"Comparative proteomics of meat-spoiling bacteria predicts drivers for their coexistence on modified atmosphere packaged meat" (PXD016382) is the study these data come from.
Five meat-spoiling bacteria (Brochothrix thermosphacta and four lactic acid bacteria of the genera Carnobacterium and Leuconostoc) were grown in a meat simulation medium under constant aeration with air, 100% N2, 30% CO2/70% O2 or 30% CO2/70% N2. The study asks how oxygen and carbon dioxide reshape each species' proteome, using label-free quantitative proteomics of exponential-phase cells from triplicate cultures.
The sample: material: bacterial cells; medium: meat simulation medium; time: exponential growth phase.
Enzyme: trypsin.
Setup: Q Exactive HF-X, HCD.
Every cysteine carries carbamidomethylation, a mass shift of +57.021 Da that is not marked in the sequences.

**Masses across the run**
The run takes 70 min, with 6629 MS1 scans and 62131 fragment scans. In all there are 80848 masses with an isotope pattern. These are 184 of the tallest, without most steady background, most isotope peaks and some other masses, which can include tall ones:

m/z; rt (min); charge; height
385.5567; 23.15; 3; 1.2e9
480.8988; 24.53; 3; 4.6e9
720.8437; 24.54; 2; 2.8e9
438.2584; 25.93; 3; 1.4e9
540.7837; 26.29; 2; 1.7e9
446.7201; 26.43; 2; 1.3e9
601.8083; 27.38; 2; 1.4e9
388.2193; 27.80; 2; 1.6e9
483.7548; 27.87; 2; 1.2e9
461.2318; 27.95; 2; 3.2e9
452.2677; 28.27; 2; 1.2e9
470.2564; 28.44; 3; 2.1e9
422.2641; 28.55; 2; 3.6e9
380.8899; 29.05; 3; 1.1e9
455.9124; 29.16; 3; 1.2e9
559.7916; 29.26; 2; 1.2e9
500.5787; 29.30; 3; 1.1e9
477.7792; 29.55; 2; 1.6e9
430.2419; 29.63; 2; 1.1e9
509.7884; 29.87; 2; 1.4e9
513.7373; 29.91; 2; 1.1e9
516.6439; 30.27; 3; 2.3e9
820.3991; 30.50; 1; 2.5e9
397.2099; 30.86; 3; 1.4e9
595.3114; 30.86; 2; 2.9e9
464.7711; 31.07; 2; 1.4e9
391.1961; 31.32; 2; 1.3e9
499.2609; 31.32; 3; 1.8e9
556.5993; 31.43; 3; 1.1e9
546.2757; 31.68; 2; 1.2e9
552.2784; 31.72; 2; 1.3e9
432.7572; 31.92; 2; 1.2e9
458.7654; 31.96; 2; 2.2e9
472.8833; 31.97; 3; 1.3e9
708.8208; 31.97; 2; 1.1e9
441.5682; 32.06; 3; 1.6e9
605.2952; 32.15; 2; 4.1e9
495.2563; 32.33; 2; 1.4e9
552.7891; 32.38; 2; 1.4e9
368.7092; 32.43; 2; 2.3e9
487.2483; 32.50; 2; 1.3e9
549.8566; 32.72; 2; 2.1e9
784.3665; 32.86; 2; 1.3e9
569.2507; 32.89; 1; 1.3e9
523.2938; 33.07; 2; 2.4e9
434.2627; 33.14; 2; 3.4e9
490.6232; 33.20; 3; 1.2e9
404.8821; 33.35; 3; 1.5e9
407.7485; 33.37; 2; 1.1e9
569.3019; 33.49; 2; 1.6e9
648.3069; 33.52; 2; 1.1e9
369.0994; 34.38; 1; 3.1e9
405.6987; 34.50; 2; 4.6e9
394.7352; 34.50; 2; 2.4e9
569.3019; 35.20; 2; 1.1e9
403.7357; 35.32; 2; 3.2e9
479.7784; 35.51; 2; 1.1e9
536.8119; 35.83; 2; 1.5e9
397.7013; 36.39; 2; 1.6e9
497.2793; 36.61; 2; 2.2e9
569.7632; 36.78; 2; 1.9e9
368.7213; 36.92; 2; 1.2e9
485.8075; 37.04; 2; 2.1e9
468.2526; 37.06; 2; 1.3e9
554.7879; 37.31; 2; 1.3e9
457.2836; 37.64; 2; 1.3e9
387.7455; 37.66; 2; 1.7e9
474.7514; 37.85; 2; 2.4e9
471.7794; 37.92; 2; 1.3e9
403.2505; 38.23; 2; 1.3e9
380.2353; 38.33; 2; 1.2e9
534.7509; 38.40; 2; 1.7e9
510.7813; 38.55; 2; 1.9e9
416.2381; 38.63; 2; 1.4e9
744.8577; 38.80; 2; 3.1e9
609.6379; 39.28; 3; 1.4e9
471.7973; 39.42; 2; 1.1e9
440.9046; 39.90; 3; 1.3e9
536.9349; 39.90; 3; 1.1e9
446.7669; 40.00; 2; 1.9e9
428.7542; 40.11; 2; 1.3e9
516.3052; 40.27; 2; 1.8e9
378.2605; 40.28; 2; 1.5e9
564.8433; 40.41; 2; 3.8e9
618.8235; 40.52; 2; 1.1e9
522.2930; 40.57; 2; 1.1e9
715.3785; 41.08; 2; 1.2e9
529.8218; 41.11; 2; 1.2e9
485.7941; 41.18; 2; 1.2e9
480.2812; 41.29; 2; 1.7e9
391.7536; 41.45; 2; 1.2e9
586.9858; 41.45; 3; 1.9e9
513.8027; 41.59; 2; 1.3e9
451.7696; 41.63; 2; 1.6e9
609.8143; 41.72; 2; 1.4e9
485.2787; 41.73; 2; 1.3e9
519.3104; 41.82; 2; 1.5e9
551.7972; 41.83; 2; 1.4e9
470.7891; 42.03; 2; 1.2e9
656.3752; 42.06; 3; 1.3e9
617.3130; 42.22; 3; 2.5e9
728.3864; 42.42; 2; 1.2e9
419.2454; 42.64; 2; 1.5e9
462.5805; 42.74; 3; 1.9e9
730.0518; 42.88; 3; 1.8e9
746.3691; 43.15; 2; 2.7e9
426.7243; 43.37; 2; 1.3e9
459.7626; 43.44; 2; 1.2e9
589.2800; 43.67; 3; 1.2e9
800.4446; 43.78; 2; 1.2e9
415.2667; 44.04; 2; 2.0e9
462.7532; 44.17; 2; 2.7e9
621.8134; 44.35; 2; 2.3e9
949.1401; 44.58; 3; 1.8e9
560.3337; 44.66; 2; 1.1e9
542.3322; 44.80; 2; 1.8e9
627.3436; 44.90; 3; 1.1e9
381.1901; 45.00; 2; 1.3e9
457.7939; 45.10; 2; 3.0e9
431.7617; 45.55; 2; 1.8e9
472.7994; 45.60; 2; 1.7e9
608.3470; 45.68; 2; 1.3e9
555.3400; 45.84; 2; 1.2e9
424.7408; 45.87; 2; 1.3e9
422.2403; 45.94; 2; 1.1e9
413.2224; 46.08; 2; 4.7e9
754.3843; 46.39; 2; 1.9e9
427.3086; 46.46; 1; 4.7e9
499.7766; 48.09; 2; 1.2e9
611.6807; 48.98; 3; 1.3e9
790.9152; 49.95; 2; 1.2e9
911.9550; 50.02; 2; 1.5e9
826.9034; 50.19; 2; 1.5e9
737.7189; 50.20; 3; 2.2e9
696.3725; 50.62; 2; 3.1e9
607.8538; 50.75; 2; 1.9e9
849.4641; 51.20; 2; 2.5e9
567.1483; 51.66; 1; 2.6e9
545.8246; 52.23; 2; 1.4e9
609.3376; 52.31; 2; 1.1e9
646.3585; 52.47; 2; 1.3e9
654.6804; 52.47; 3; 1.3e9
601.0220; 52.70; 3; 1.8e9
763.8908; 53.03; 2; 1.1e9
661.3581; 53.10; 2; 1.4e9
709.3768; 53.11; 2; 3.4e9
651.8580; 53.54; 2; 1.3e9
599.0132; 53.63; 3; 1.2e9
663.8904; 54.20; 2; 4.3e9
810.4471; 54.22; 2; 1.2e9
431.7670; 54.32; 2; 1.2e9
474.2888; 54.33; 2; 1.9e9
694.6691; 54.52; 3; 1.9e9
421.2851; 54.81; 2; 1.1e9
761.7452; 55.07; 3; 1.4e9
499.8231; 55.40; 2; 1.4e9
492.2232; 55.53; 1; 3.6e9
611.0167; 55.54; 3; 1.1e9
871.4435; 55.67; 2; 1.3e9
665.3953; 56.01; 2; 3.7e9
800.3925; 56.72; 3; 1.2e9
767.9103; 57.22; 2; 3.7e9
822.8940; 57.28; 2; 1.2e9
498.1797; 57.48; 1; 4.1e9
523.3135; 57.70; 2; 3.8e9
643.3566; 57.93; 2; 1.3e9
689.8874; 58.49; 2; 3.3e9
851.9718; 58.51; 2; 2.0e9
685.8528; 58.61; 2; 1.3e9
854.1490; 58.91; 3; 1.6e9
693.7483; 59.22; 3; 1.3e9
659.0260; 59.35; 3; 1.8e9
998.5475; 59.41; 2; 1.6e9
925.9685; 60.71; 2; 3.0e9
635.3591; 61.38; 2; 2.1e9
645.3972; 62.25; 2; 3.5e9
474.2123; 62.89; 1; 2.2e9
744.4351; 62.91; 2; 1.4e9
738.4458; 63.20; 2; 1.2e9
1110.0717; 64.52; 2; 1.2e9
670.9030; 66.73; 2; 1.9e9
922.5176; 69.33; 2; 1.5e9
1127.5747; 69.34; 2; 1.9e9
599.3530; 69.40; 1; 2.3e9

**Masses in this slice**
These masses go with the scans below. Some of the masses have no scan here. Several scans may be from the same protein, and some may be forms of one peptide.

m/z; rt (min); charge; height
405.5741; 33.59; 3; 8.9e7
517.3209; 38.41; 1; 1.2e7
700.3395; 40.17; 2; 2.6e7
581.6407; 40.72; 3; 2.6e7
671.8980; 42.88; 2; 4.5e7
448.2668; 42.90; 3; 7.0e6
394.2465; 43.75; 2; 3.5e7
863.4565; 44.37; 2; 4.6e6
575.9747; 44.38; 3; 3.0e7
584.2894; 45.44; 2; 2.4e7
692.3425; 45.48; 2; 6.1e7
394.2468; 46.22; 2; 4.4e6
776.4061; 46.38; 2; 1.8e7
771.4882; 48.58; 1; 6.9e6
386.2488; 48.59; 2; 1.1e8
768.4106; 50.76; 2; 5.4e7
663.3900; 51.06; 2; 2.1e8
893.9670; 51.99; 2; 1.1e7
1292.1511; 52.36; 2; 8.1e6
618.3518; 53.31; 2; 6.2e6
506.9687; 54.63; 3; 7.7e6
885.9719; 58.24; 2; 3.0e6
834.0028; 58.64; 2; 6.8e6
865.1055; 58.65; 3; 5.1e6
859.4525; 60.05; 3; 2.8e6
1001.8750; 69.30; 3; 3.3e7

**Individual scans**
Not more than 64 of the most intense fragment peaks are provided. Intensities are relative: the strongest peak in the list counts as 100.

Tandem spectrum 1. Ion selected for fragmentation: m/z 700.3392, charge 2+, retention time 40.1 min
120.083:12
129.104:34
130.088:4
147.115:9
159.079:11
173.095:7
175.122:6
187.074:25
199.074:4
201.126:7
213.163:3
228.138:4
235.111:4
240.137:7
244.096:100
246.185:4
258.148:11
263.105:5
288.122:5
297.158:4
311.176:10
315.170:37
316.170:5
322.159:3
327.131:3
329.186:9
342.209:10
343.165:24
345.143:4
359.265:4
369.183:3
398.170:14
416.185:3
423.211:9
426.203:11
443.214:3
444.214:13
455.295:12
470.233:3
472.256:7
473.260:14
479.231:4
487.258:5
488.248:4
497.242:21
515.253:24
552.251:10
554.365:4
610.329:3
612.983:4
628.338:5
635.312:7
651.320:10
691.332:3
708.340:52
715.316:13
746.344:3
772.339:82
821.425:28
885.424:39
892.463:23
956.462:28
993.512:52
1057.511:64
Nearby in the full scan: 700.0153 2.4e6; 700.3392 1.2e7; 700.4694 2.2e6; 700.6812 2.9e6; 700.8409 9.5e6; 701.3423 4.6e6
Ions assigned:
ion	m/z
y1	175.122
y2	322.159
y3	423.211
y4	552.251
y5	715.316
y6	772.339
y7	885.424
y7^2	443.214
y8	956.462
y9	1057.511
b2	187.074
b3	244.096
b4	343.165
b5	444.214
b6	515.253
b7	628.338
y5-CH4SO	651.320
y6-CH4SO	708.340
y7-CH4SO	821.425
y8-CH4SO	892.463
y9-CH4SO	993.512
b5-H2O	426.203
b6-H2O	497.242
b7-H2O	610.329
a2	159.079
a4	315.170
a6	487.258
precursor-H2O^2	691.332
internal TA	173.095
internal VT	201.126
internal AGV	228.138
internal GVT-H2O	240.137
internal GVT	258.148
internal AGVT	329.186
Putative peptide: DAGVTAIGYETM(+15.99)R
Probability correct: 99%
Protein: Alanine dehydrogenase (ald, A0AAW9JKQ8)

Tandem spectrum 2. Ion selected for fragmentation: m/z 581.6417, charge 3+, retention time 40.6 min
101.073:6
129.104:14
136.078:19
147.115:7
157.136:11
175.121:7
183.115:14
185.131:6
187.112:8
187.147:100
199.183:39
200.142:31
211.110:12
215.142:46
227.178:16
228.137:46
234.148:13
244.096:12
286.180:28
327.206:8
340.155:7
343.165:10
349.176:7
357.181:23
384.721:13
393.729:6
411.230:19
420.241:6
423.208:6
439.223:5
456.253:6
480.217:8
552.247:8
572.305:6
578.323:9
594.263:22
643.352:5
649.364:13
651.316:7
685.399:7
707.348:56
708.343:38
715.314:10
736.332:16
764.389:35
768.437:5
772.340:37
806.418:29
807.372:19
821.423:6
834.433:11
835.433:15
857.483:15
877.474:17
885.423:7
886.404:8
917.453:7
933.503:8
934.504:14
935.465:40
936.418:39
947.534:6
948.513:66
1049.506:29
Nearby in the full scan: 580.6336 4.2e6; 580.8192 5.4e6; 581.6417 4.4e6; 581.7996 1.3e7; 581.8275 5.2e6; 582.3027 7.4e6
Ions assigned:
ion	m/z
y1	175.121
y3	423.208
y4	552.247
y5	715.314
y6	772.340
y7	885.423
y14^2	764.389
b2	215.142
b7	685.399
b8^2	393.729
b9	857.483
y5-CH4SO	651.316
y6-CH4SO	708.343
y7-CH4SO	821.423
b8-H2O	768.437
b8-H2O^2	384.721
b9-H2O^2	420.241
a2	187.147
internal AGV	228.137
internal DAG	244.096
internal TAI	286.180
internal DAGV	343.165
imm Y	136.078
Putative peptide: TLKDAGVTAIGYETM(+15.99)R via the M+1 peak
Probability correct: 99%
Protein: Alanine dehydrogenase (ald, A0AAW9JKQ8)

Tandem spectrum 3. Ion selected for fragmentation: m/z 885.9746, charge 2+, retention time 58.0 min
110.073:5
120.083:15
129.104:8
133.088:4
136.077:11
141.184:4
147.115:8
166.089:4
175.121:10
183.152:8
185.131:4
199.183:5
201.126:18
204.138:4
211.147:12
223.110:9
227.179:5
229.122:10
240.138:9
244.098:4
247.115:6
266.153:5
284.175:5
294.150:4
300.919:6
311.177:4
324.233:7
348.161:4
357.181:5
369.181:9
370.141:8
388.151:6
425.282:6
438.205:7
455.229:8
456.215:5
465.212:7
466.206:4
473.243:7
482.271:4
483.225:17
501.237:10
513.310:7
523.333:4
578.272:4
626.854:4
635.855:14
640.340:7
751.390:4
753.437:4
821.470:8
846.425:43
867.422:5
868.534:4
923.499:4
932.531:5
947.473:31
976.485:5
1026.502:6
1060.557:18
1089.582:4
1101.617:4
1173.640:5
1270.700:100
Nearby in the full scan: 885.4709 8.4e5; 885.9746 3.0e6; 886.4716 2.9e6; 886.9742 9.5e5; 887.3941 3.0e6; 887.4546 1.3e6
Ions assigned:
ion	m/z
y1	175.121
y8	846.425
y9	947.473
y10	1060.557
y11	1173.640
y12	1270.700
y12^2	635.855
b3	244.098
b5	388.151
b6	501.237
y12-H2O^2	626.854
b5-H2O	370.141
b6-H2O	483.225
a6	473.243
internal LP-CO	183.152
internal LL-CO	199.183
internal SL	201.126
internal LP	211.147
internal LL	227.179
internal EV	229.122
internal LPL	324.233
internal EVAG	357.181
internal PLLT	425.282
Putative peptide: GADGSLPLLTPMSEVAGR
Probability correct: 90%
Protein: Alanine dehydrogenase (ald, A0AAW9JKQ8)

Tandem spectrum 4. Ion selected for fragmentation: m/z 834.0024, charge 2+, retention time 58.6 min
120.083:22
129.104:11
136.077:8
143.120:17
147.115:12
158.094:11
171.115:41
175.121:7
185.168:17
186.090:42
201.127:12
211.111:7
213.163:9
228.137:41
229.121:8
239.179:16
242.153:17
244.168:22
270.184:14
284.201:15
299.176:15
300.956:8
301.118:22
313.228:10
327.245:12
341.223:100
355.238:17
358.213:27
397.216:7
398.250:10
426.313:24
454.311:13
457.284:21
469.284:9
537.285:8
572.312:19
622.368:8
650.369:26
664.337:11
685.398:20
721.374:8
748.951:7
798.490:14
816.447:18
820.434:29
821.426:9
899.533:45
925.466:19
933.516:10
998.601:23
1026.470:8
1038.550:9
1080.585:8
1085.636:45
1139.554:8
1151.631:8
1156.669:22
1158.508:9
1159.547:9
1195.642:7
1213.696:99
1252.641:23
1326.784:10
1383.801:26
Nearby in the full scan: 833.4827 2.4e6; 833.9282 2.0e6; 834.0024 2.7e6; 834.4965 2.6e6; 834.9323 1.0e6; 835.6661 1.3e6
Ions assigned:
ion	m/z
y1	147.115
y2	244.168
y3	358.213
y4	457.284
y5	572.312
y6	685.398
y7	798.490
y8	899.533
y9	998.601
y10	1085.636
y11	1156.669
y12	1213.696
y13	1326.784
y14	1383.801
y15^2	748.951
b2	171.115
b3	284.201
b4	341.223
b5	454.311
y1-H2O	129.104
a2	143.120
a4	313.228
a5	426.313
internal VT	201.127
internal GIG	228.137
internal LD	229.121
internal AIG	242.153
internal GIGA	299.176
internal AIGI	355.238
Putative peptide: VAIGIGASVTILDVNPK
Probability correct: 99%
Protein: Alanine dehydrogenase (ald, A0AAW9JKQ8)
Probably co-isolated: NADLGDFIGVTGEVMK [z=2] - b2 186.090, b3 301.118, y8 820.434, y9 933.516, y10 1080.585, y12 1252.641

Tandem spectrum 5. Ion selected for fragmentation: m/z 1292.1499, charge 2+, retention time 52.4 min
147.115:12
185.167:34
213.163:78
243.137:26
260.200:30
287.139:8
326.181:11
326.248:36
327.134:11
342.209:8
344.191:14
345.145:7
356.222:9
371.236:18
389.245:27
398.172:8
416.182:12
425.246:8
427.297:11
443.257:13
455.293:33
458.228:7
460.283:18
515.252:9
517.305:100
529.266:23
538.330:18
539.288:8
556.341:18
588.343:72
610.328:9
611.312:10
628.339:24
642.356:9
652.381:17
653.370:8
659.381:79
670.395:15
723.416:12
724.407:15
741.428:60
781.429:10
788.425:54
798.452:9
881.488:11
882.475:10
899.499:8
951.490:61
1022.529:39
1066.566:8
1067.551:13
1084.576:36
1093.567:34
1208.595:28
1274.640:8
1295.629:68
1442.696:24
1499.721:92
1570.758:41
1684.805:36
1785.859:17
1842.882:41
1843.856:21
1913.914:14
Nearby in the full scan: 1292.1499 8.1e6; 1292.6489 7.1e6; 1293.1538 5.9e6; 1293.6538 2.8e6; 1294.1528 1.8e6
Ions assigned:
ion	m/z
y1	147.115
y2	260.200
y3	389.245
y4	460.283
y5	517.305
y6	588.343
y7	659.381
y8	788.425
y9	951.490
y10	1022.529
y11	1093.567
y12	1208.595
y13	1295.629
y14	1442.696
y15	1499.721
y16	1570.758
y17	1684.805
y18	1785.859
y19	1842.882
y20	1913.914
b2	213.163
b3	326.248
b4	455.293
b5	556.341
b7	741.428
b8	798.452
b9	899.499
b11	1084.576
y3-H2O	371.236
y4-NH3	443.257
y7-NH3	642.356
b5-H2O	538.330
b6-H2O	652.381
b7-H2O	723.416
b9-H2O	881.488
b9-NH3	882.475
b11-H2O	1066.566
b11-NH3	1067.551
a2	185.167
a4	427.297
internal IE	243.137
internal TNA	287.139
internal ETN-H2O	327.134
internal ETN	345.145
internal IIE	356.222
internal ETNA	416.182
internal IETN	458.228
Putative peptide: VIIETNAGTNAGFSDAAYEAAGAEIK
Probability correct: 99%
Protein: Alanine dehydrogenase (ald, A0AAW9JKQ8)

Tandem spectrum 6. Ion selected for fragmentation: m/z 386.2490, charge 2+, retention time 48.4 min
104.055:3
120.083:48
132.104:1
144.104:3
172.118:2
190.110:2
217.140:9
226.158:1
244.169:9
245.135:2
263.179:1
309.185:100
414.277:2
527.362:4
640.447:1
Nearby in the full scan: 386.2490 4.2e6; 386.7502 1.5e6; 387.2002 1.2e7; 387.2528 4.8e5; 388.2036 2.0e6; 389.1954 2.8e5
Ions assigned:
ion	m/z
y2	244.169
y4	414.277
y5	527.362
y6	640.447
b2	245.135
y2-H2O	226.158
a2	217.140
imm M	104.055
Putative peptide: MLIGIPK
Probability correct: 99%
Protein: Alanine dehydrogenase (ald, A0AAW9JKQ8)

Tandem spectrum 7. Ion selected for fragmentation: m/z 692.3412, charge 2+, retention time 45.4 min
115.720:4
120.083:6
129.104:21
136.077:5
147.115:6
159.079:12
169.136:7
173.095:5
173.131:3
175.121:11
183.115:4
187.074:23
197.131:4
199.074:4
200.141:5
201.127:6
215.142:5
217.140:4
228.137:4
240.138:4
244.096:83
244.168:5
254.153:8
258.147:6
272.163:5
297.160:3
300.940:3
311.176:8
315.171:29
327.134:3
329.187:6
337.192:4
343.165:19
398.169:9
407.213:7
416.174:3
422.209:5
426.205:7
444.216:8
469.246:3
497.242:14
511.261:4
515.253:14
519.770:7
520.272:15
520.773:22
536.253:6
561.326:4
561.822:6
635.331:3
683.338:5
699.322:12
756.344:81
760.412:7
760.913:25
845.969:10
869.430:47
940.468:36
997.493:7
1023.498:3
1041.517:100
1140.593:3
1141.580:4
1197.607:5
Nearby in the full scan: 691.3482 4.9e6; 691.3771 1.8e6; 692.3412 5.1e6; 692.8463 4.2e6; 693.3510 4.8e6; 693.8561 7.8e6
Compared with scan 1, the neutral mass is about 16.00 Da lighter. The peaks in common include that scan's b2, b3, b4, b5, b6 and y1. Shifted by that mass: that scan's y3 to 407.213, y4 to 536.253, y5 to 699.322, y6 to 756.344, y7 to 869.430.
Ions assigned:
ion	m/z
y1	175.121
y3	407.213
y4	536.253
y5	699.322
y6	756.344
y7	869.430
y8	940.468
y9	1041.517
y10	1140.593
y11	1197.607
b2	187.074
b3	244.096
b4	343.165
b5	444.216
b6	515.253
y9-H2O	1023.498
b5-H2O	426.205
b6-H2O	497.242
a2	159.079
a4	315.171
precursor-H2O^2	683.338
internal TA	173.095
internal VT-CO	173.131
internal VT-H2O	183.115
internal VT	201.127
internal AGV	228.137
internal GVT-H2O	240.138
internal VTA-H2O	254.153
internal GVT	258.147
internal VTA	272.163
internal AGVT	329.187
imm Y	136.077
Putative peptide: DAGVTAIGYETMR
Probability correct: 99%
Protein: Alanine dehydrogenase (ald, A0AAW9JKQ8)

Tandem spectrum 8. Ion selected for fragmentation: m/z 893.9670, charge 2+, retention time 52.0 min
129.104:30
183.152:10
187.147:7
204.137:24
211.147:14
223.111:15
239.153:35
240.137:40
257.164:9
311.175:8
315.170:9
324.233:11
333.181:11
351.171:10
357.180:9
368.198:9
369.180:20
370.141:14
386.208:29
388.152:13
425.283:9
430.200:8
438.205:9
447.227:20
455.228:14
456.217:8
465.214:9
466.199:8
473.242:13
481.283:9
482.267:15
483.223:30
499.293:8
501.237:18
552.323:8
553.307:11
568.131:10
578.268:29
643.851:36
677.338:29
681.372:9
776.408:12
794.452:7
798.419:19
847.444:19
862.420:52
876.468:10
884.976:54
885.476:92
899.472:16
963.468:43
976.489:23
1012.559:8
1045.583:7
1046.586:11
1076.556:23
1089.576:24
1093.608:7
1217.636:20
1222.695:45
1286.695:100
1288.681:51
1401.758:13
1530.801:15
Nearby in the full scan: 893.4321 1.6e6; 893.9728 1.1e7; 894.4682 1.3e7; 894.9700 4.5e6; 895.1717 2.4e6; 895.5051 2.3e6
Compared with scan 3, this peptide measures about 15.98 Da heavier. The peaks in common include scan 3's b5 and b6. Shifted by that mass, divided by the ion's charge: that scan's y8 to 862.420, y9 to 963.468, y10 to 1076.556, y12 to 1286.695, y12^2 to 643.851.
Ions assigned:
ion	m/z
y8	862.420
y9	963.468
y10	1076.556
y12	1286.695
y12^2	643.851
b5	388.152
b6	501.237
y8-CH4SO	798.419
y9-CH4SO	899.472
y10-CH4SO	1012.559
y12-CH4SO	1222.695
b5-H2O	370.141
b6-H2O	483.223
a6	473.242
internal LPL	324.233
internal EVAG	357.180
internal PLLT	425.283
Putative peptide: GADGSLPLLTPM(+15.99)SEVAGR
Probability correct: 90%
Protein: Alanine dehydrogenase (ald, A0AAW9JKQ8)
Probably co-isolated: QKEIAQLEAVVMNEGK [z=2] - y2 204.137, b2 257.164, y3 333.181, b3 386.208, y4 447.227, b4 499.293, y5 578.268, y6 677.338, y7 776.408, y8 847.444, y9 976.489, y10 1089.576, y11 1217.636, y12 1288.681, y13 1401.758, y14 1530.801

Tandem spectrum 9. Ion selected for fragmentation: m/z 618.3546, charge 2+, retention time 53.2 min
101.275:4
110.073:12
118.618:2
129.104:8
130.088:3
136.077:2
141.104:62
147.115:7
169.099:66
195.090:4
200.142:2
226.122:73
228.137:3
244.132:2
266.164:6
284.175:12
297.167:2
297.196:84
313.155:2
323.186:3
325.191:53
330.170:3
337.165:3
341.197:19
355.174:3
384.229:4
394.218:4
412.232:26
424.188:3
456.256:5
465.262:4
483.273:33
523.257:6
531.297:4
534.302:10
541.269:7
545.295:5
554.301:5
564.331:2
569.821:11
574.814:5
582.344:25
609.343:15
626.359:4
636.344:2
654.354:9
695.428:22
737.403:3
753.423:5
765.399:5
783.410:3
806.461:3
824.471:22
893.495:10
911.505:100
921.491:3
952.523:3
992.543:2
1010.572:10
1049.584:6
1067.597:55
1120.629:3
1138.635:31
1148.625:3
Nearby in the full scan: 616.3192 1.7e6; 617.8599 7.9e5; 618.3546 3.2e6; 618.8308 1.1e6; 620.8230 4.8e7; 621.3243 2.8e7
Ions assigned:
ion	m/z
y1	147.115
y2	284.175
y3	341.197
y4	412.232
y5	483.273
y6	582.344
y7	695.428
y8	824.471
y9	911.505
y9^2	456.256
y10	1010.572
y11	1067.597
y11^2	534.302
y12	1138.635
y12^2	569.821
b2	169.099
b3	226.122
b4	325.191
b6	541.269
b7	654.354
b8	753.423
b11	952.523
b12^2	545.295
y1-H2O	129.104
y1-NH3	130.088
y2-H2O	266.164
y3-H2O	323.186
y8-H2O	806.461
y9-H2O	893.495
y11-H2O	1049.584
y12-H2O	1120.629
b5-H2O	394.218
b6-H2O	523.257
b7-H2O	636.344
a2	141.104
a4	297.196
a7	626.359
precursor-H2O^2	609.343
internal GH	195.090
internal AGV	228.137
internal GVS	244.132
internal SEL	330.170
internal AAGH	337.165
imm H	110.073
Putative peptide: PAGVSELVAAGHK
Probability correct: 90%
Protein: Alanine dehydrogenase (ald, A0AAW9JKQ8)

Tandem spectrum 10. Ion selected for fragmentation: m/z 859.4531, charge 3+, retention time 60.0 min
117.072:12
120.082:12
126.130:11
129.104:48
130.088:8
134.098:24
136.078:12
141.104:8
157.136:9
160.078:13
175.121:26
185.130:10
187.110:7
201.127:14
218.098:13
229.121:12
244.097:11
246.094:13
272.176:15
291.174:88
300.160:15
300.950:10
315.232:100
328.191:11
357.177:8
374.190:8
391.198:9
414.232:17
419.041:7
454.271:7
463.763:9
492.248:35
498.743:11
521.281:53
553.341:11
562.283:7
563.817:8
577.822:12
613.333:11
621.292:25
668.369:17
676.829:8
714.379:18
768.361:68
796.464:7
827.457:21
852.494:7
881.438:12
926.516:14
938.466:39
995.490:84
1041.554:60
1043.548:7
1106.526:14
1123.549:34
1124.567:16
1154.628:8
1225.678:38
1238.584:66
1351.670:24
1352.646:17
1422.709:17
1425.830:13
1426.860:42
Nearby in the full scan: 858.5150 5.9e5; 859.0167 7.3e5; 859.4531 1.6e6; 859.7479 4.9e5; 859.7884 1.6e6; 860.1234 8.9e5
Ions assigned:
ion	m/z
y1	175.121
y3	391.198
y4	492.248
y5	621.292
y6	768.361
y7	881.438
y8	938.466
y9	995.490
y10	1123.549
y10^2	562.283
y11	1238.584
y12	1351.670
y13	1422.709
b2	246.094
b3	374.190
b8	827.457
b8^2	414.232
b9	926.516
b9^2	463.763
b10	1041.554
b10^2	521.281
b11	1154.628
b11^2	577.822
b12	1225.678
y10-NH3	1106.526
a2	218.098
internal IA-CO	157.136
internal IA	185.130
internal SV	187.110
internal DI-CO	201.127
internal DI	229.121
internal DQ	244.097
internal DIA	300.160
internal LVD	328.191
internal PGSVL	454.271
internal PGSVLV	553.341
imm F	120.082
Putative peptide: NMKPGSVLVDIAIDQGGIFETTDR
Probability correct: 99%
Protein: Alanine dehydrogenase (ald, A0AAW9JKQ8)

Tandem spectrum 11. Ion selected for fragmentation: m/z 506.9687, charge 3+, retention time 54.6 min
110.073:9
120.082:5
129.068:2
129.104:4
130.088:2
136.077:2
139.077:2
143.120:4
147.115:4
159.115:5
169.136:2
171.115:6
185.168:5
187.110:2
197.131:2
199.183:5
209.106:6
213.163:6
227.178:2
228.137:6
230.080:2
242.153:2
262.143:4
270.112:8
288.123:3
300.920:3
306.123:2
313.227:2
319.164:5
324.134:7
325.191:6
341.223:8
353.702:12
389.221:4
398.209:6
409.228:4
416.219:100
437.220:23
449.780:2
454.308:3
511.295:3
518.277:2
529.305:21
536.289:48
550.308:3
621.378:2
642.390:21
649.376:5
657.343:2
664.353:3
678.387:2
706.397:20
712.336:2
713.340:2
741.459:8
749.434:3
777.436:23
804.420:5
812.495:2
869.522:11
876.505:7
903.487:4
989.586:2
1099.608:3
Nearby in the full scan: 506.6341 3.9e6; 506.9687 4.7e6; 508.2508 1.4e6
Ions assigned:
ion	m/z
y1	147.115
y2	262.143
y3	319.164
y4	416.219
y5	529.305
y6	642.390
y7	741.459
y8	812.495
y9	869.522
b2	209.106
b3	324.134
b4	437.220
b5	536.289
b6	649.376
b6^2	325.191
b7	706.397
b7^2	353.702
b8	777.436
b8^2	389.221
b9	876.505
b10	989.586
y1-H2O	129.104
y1-NH3	130.088
y4-H2O	398.209
y5-H2O	511.295
b3-H2O	306.123
b5-H2O	518.277
a4	409.228
a6	621.378
internal GA	129.068
internal IG-CO	143.120
internal IG	171.115
internal LV-CO	185.168
internal LI-CO	199.183
internal LV	213.163
internal LI	227.178
internal GAV	228.137
internal IGA	242.153
internal PGD	270.112
internal VIGA	341.223
imm H	110.073
Putative peptide: HADLVIGAVLIPGDK via the M+1 peak
Probability correct: 99%
Protein: Alanine dehydrogenase (ald, A0AAW9JKQ8)

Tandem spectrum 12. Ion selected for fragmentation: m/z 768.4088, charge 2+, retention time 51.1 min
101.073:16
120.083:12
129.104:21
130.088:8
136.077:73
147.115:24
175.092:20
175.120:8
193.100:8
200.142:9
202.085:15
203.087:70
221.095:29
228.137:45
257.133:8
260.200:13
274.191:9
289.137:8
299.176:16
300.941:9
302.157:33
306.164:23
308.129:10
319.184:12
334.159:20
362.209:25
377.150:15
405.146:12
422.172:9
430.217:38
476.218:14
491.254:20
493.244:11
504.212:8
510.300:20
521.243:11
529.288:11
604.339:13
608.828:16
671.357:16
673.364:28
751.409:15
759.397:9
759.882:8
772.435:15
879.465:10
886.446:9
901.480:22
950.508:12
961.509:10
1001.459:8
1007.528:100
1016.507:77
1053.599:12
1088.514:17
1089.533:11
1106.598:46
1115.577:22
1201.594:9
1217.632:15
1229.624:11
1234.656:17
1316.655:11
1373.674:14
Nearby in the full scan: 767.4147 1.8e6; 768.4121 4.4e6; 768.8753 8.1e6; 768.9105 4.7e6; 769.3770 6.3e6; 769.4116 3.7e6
Ions assigned:
ion	m/z
y1	147.115
y3	362.209
y4	491.254
y5	604.339
y6	751.409
y7	879.465
y8	950.508
y9	1007.528
y10	1106.598
y11	1234.656
b2	203.087
b3	302.157
b4	430.217
b5	529.288
y1-H2O	129.104
y1-NH3	130.088
y11-NH3	1217.632
y11-H2O^2	608.828
a2	175.092
precursor-H2O^2	759.397
internal VQ-CO	200.142
internal VQ	228.137
internal AVQ	299.176
imm Q	101.073
imm F	120.083
Putative peptide: MAVQVGAQFLESQK
Probability correct: 99%
Protein: Alanine dehydrogenase (ald, A0AAW9JKQ8)
Probably co-isolated: YGSNVDEVYSYLK [z=2] - b2 221.095, y2 260.200, b3 308.129, b4 422.172, y4 510.300, b5 521.243, y5 673.364, y6 772.435, y7 901.480, y8 1016.507, y9 1115.577, y10 1229.624, y11 1316.655, y12 1373.674

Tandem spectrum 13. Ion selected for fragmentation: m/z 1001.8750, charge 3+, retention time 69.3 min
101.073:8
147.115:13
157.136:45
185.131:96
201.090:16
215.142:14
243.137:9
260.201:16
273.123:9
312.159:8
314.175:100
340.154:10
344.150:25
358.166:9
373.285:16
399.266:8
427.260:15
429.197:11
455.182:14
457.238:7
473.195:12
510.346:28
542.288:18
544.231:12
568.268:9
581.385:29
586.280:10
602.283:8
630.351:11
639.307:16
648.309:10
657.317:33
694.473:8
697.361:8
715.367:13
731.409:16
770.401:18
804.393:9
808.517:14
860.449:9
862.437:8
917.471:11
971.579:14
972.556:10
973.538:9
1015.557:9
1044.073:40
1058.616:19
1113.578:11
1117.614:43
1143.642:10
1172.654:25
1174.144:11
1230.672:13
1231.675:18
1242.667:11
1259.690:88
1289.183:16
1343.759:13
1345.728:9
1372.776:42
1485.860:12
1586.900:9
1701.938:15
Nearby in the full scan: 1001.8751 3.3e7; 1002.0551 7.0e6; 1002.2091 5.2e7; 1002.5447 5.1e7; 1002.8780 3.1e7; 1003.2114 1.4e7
Ions assigned:
ion	m/z
y1	147.115
y2	260.201
y3	373.285
y4	510.346
y5	581.385
y6	694.473
y7	808.517
y8	971.579
y9	1058.616
y10	1172.654
y11	1259.690
y11^2	630.351
y12	1372.776
y13	1485.860
y14	1586.900
y15	1701.938
y18^2	1015.557
y19^2	1044.073
y20^2	1117.614
y21^2	1174.144
y22^2	1231.675
y23^2	1289.183
y24^2	1345.728
b2	185.131
b3	314.175
b4	427.260
b5	542.288
b6	657.317
b7	770.401
b8	917.471
y11-NH3	1242.667
b6-H2O	639.307
a2	157.136
a4	399.266
internal AE	201.090
internal TL	215.142
internal EL	243.137
internal GSQ	273.123
internal ELD-H2O	340.154
internal LDD	344.150
internal ELD	358.166
internal LDDL	457.238
internal ELDD	473.195
imm Q	101.073
Putative peptide: LAELDDLFGSQIDTLISNSYNIAHLLK
Probability correct: 99%
Protein: Alanine dehydrogenase (ald, A0AAW9JKQ8)

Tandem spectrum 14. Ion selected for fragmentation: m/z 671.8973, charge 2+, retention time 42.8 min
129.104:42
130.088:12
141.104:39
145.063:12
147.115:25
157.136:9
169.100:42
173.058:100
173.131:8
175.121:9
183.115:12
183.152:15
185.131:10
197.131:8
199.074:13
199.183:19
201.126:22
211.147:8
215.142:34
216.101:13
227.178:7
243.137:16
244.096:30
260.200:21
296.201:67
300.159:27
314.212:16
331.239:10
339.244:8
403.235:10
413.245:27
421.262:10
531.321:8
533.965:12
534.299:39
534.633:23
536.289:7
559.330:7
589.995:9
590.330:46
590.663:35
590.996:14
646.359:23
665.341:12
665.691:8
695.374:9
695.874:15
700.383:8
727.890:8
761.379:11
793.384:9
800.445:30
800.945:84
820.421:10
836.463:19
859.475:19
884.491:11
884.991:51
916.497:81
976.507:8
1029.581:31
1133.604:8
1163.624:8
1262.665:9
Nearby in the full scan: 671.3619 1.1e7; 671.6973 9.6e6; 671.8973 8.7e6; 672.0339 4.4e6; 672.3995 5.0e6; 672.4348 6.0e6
Ions assigned:
ion	m/z
y1	147.115
y4	403.235
y6	559.330
y7	646.359
y10	859.475
y11	916.497
y12	1029.581
b2	201.126
b3	314.212
y1-H2O	129.104
y1-NH3	130.088
b2-H2O	183.115
b3-H2O	296.201
a2	173.131
Putative peptide: VTIIGGGVSGVNAAK
Probability correct: 99%
Protein: Alanine dehydrogenase (ald, A0AAW9JKQ8)

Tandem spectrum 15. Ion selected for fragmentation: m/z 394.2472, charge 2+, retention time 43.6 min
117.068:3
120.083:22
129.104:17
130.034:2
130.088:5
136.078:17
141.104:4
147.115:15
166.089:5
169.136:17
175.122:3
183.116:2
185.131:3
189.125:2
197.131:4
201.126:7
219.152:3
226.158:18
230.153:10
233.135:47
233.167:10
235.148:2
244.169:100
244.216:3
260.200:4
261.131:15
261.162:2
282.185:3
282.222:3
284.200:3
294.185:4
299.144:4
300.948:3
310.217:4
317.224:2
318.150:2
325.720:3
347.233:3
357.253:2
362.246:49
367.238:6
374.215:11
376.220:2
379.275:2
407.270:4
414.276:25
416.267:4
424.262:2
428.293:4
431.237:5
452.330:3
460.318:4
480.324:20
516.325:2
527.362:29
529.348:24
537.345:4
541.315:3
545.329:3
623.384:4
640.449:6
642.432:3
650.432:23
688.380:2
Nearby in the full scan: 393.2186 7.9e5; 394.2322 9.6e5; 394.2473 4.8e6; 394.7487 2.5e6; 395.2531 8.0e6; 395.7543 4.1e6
Against scan 6, the neutral mass is about 16.00 Da heavier. The peaks in common include scan 6's y2, y4, y5 and y6. Moved by the same mass: scan 6's b2 to 261.131.
Ions assigned:
ion	m/z
y1	147.115
y2	244.169
y3	357.253
y4	414.276
y5	527.362
y6	640.449
b2	261.131
b3	374.215
b4	431.237
y1-H2O	129.104
y1-NH3	130.088
y2-H2O	226.158
b2-CH4SO	197.131
b3-CH4SO	310.217
b4-CH4SO	367.238
b5-CH4SO	480.324
a2	233.135
precursor-CH4SO^2	362.246
internal LIG	284.200
Putative peptide: M(+15.99)LIGIPK
Probability correct: 99%
Protein: Alanine dehydrogenase (ald, A0AAW9JKQ8)

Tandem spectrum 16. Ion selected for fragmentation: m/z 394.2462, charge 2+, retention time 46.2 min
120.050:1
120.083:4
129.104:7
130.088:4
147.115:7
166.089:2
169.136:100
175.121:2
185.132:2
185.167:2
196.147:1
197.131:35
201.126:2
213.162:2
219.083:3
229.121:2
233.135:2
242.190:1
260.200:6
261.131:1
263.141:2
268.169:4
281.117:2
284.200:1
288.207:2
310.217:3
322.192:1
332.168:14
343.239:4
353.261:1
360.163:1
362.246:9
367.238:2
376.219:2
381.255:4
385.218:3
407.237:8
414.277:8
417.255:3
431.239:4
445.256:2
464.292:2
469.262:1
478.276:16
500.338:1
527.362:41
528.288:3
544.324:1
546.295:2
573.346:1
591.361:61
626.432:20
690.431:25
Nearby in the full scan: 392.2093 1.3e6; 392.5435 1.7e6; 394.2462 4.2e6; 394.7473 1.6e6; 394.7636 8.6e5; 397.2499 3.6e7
Same precursor as scan 15, but 3 min later. The peaks in common include scan 15's b2, b4, y1, y4 and y5.
Ions assigned:
ion	m/z
y1	147.115
y4	414.277
y5	527.362
b2	261.131
b4	431.239
b5	544.324
y1-H2O	129.104
y1-NH3	130.088
b2-CH4SO	197.131
b3-CH4SO	310.217
b4-CH4SO	367.238
a1	120.050
a2	233.135
precursor-CH4SO^2	362.246
Putative peptide: M(+15.99)LIGIPK
Probability correct: 99%
Protein: Alanine dehydrogenase (ald, A0AAW9JKQ8)

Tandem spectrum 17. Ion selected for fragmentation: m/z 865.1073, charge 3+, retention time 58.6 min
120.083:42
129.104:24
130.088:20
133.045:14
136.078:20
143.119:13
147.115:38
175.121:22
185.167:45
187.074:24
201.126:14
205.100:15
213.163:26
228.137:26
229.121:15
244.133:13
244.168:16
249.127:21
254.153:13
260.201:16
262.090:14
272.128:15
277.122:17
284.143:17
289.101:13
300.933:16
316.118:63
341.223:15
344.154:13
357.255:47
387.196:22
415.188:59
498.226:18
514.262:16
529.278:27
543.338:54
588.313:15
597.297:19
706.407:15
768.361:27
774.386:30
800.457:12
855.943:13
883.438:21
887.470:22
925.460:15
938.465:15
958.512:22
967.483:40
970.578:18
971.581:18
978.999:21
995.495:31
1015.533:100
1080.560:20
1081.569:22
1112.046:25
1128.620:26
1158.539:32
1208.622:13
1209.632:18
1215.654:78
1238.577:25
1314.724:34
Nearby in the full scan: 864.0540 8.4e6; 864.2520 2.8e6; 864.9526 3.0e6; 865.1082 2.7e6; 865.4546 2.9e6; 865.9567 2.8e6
Ions assigned:
ion	m/z
y1	175.121
y6	768.361
y8	938.465
y9	995.495
y11	1238.577
b2	262.090
b10^2	529.278
imm F	120.083
Putative peptide: NM(+15.99)KPGSVLVDIAIDQGGIFETTDR via the M+1 peak
Probability correct: 35%
Runners-up: N(+0.98)M(+15.99)KPGSVLVDIAIDQGGIFETTDR 10%
Protein: Alanine dehydrogenase (ald, A0AAW9JKQ8), if the peptide is right

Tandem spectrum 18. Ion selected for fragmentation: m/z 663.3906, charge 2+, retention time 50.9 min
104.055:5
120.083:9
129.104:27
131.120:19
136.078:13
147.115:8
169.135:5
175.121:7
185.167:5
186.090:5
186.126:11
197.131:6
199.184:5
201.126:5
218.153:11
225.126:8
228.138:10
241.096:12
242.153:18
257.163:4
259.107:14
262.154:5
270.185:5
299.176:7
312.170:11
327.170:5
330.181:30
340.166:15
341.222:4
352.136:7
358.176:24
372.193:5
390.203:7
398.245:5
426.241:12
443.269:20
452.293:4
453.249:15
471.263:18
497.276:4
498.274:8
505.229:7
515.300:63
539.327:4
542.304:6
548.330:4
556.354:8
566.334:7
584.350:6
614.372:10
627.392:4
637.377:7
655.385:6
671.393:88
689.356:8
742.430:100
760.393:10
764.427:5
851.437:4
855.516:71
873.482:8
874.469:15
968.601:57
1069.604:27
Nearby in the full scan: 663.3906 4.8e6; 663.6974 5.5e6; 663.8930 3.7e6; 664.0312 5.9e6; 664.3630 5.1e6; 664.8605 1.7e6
Ions assigned:
ion	m/z
y1	175.121
y2	262.154
y5	515.300
y6	614.372
y7	671.393
y8	742.430
y9	855.516
y10	968.601
b4	259.107
b5	358.176
b6	471.263
b7	584.350
b8	655.385
y5-NH3	498.274
b4-H2O	241.096
b5-H2O	340.166
b6-H2O	453.249
b7-H2O	566.334
b8-H2O	637.377
a5	330.181
a6	443.269
a7	556.354
a8	627.392
internal VP-CO	169.135
internal VP	197.131
internal AGV	228.138
internal LAG	242.153
internal GVL	270.185
internal LAGV	341.222
Putative peptide: GGSGVLLAGVPGVSR
Probability correct: 99%
Protein: Alanine dehydrogenase (ald, A0AAW9JKQ8)

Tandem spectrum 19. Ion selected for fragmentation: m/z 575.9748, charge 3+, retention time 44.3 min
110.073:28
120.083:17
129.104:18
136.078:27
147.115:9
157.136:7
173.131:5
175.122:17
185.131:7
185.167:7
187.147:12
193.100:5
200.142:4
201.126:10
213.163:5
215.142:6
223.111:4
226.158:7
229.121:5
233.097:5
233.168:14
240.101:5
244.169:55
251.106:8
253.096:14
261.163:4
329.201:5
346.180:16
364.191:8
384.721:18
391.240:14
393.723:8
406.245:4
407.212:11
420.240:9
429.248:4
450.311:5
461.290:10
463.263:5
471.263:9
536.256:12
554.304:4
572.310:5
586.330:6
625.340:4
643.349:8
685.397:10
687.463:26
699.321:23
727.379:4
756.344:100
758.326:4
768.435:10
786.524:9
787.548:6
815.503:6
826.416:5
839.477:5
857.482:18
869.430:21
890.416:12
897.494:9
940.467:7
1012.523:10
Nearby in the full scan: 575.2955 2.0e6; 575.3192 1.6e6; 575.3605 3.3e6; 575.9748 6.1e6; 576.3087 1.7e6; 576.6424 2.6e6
Relative to scan 7, this peptide measures about 342.23 Da heavier. The peaks in common include that scan's y1, y3, y4, y5, y6, y7 and y8. Shifted by that mass: scan 7's b3 to 586.330 (b6 here), b4 to 685.397 (b7 here), b6 to 857.482 (b9 here).
Ions assigned:
ion	m/z
y1	175.122
y3	407.212
y4	536.256
y5	699.321
y6	756.344
y7	869.430
y8	940.467
b2	215.142
b6	586.330
b7	685.397
b8^2	393.723
b9	857.482
b9^2	429.248
b8-H2O	768.435
b8-H2O^2	384.721
b9-H2O	839.477
b9-H2O^2	420.240
a2	187.147
internal AI-CO	157.136
internal VT-CO	173.131
internal AI	185.131
internal VT	201.126
internal TM	233.097
imm Y	136.078
Putative peptide: TLKDAGVTAIGYETMR
Probability correct: 99%
Protein: Alanine dehydrogenase (ald, A0AAW9JKQ8)

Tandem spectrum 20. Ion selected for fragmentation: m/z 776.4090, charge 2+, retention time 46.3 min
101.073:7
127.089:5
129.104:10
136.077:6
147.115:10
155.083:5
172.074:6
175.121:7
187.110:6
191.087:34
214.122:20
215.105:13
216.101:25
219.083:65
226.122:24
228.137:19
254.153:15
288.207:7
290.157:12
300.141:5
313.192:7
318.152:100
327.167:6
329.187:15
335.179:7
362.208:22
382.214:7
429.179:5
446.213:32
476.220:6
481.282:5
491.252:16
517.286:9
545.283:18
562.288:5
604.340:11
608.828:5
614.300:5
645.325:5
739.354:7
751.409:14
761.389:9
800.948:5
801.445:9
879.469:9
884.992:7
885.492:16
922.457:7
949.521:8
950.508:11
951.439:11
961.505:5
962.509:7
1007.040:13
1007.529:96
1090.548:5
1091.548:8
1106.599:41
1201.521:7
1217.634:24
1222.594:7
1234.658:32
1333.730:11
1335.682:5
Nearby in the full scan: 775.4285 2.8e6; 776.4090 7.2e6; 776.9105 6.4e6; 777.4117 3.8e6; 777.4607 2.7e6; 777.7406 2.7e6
Relative to scan 12, the neutral mass is about 16.00 Da heavier. The peaks in common include that scan's y4, y5, y6, y7, y8, y9, y10 and y11. Shifted by that mass: that scan's b2 to 219.083, b3 to 318.152, b4 to 446.213, b5 to 545.283.
Ions assigned:
ion	m/z
y1	147.115
y3	362.208
y4	491.252
y5	604.340
y6	751.409
y7	879.469
y8	950.508
y9	1007.529
y10	1106.599
y11	1234.658
y12	1333.730
b2	219.083
b3	318.152
b4	446.213
b5	545.283
y1-H2O	129.104
y11-NH3	1217.634
y11-H2O^2	608.828
b2-CH4SO	155.083
b3-CH4SO	254.153
b3-H2O	300.141
b4-CH4SO	382.214
b5-CH4SO	481.282
a2	191.087
a3	290.157
a5	517.286
internal SQ	216.101
internal VQ	228.137
imm Q	101.073
Putative peptide: M(+15.99)AVQVGAQFLESQK
Probability correct: 99%
Protein: Alanine dehydrogenase (ald, A0AAW9JKQ8)

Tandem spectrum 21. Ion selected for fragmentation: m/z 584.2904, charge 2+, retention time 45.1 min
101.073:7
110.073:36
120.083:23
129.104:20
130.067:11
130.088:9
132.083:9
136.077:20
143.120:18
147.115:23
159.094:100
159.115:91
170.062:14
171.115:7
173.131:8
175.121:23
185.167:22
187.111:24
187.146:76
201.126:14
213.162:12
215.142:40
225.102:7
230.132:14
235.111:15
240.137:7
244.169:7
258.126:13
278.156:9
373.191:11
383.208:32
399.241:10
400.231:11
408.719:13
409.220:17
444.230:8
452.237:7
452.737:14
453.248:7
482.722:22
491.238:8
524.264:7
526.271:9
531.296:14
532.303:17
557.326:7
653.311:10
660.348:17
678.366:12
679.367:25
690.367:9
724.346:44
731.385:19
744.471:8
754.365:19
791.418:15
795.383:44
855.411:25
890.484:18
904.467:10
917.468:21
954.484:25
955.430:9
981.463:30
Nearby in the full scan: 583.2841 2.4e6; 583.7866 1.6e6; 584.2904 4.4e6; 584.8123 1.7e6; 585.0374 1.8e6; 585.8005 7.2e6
Ions assigned:
ion	m/z
y1	147.115
y2	278.156
y4	524.264
y5	653.311
y6	724.346
y7	795.383
y8	981.463
y8^2	491.238
b2	187.111
b3	373.191
b4	444.230
y1-H2O	129.104
y1-NH3	130.088
y6-CH4SO	660.348
y7-CH4SO	731.385
y8-CH4SO	917.468
y8-NH3^2	482.722
a2	159.115
imm W	159.094
Putative peptide: SVWAAEM(+15.99)VMK
Probability correct: 95%
Protein: Alanine dehydrogenase (ald, A0AAW9JKQ8)

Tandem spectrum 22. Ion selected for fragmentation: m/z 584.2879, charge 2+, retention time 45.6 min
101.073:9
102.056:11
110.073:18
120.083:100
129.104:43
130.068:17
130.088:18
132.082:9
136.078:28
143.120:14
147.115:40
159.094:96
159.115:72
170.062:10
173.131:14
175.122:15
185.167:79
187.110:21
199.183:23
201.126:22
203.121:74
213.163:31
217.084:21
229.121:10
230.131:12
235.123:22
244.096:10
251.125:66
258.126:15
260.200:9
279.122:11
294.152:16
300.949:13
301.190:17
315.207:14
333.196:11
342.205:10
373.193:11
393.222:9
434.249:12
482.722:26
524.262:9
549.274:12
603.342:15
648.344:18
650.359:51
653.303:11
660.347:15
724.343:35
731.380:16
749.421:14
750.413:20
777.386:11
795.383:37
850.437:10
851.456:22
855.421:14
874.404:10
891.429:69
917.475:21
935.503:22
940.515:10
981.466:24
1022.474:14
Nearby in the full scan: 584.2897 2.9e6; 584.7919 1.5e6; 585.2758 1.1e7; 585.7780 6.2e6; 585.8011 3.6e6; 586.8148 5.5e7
Same precursor as scan 21 and at about the same time. A modification may sit on another residue here, which would move the fragments between the two sites. Shared peaks include scan 21's b2, b3, y1, y4, y5, y6, y7 and y8.
Ions assigned:
ion	m/z
y1	147.115
y2	294.152
y3	393.222
y4	524.262
y5	653.303
y6	724.343
y7	795.383
y8	981.466
b2	187.110
b3	373.193
y1-H2O	129.104
y1-NH3	130.088
y6-CH4SO	660.347
y7-CH4SO	731.380
y8-NH3^2	482.722
a2	159.115
imm E	102.056
imm W	159.094
Putative peptide: SVWAAEMVM(+15.99)K
Probability correct: 99%
Protein: Alanine dehydrogenase (ald, A0AAW9JKQ8)
Probably co-isolated: FMNEVDTWK [z=2] - b2 279.122, y2 333.196, y4 549.274, y5 648.344, y6 777.386, y7 891.429, y8 1022.474

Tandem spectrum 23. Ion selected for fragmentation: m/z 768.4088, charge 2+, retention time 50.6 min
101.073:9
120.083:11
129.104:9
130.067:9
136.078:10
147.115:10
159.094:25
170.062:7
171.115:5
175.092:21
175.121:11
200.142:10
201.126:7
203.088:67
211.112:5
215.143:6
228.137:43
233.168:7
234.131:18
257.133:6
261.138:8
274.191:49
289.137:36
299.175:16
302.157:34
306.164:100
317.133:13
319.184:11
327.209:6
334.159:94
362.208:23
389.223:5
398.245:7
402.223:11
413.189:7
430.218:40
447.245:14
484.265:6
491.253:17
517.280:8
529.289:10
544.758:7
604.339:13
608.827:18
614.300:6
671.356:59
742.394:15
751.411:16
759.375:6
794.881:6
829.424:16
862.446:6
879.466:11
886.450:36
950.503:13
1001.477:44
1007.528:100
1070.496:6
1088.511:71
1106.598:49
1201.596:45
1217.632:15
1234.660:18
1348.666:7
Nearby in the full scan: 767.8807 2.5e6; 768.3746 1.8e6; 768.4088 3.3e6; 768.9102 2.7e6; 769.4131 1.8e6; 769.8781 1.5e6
The same precursor as scan 12 and at about the same time. Shared peaks include that scan's y4, y5, y6, y7, y8, y9, y10 and y11.
Ions assigned:
ion	m/z
y1	147.115
y3	362.208
y4	491.253
y5	604.339
y6	751.411
y7	879.466
y8	950.503
y9	1007.528
y10	1106.598
y11	1234.660
b2	203.088
b3	302.157
b4	430.218
b5	529.289
y1-H2O	129.104
y7-NH3	862.446
y11-NH3	1217.632
y11-H2O^2	608.827
b4-NH3	413.189
a2	175.092
a4	402.223
internal VGA	228.137
internal AVQ	299.175
internal VQV	327.209
internal QFL	389.223
internal AVQV	398.245
imm Q	101.073
imm F	120.083
Putative peptide: MAVQVGAQFLESQK
Probability correct: 99%
Protein: Alanine dehydrogenase (ald, A0AAW9JKQ8)

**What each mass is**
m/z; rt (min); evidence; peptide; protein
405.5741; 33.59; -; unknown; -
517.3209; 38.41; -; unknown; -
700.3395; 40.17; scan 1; DAGVTAIGYETM(+15.99)R; ald
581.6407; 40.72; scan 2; TLKDAGVTAIGYETM(+15.99)R via the M+1 peak; ald
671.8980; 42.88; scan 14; VTIIGGGVSGVNAAK; ald
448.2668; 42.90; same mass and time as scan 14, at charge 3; VTIIGGGVSGVNAAK; ald
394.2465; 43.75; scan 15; M(+15.99)LIGIPK; ald
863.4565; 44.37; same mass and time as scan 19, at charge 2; TLKDAGVTAIGYETMR; ald
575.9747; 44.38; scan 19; TLKDAGVTAIGYETMR; ald
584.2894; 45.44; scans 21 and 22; SVWAAEMVM(+15.99)K; ald
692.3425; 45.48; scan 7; DAGVTAIGYETMR; ald
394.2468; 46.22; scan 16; M(+15.99)LIGIPK; ald
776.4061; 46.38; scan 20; M(+15.99)AVQVGAQFLESQK; ald
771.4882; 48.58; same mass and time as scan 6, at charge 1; MLIGIPK; ald
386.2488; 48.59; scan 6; MLIGIPK; ald
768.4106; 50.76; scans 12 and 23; MAVQVGAQFLESQK; ald
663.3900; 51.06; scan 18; GGSGVLLAGVPGVSR; ald
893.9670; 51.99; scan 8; GADGSLPLLTPM(+15.99)SEVAGR; ald
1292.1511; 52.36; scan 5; VIIETNAGTNAGFSDAAYEAAGAEIK; ald
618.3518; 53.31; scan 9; PAGVSELVAAGHK; ald
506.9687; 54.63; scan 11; HADLVIGAVLIPGDK via the M+1 peak; ald
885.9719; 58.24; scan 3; GADGSLPLLTPMSEVAGR; ald
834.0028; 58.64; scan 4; VAIGIGASVTILDVNPK; ald
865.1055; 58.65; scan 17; NM(+15.99)KPGSVLVDIAIDQGGIFETTDR via the M+1 peak (only a guess); ald, if the peptide is right
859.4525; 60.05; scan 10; NMKPGSVLVDIAIDQGGIFETTDR; ald
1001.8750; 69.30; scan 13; LAELDDLFGSQIDTLISNSYNIAHLLK; ald

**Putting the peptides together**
- Scans 1, 2, 3, 4, 5, 6, 7, 8, 9, 10, 11, 12, 13, 14, 15, 16, 18, 19, 20, 21, 22 and 23: 14 peptides of Alanine dehydrogenase (ald, A0AAW9JKQ8). These scans cover residues 1-7, 20-58, 63-72, 105-167, 170-201, 203-244 and 256-279 of its 370 residues. Scan 17 may belong here too.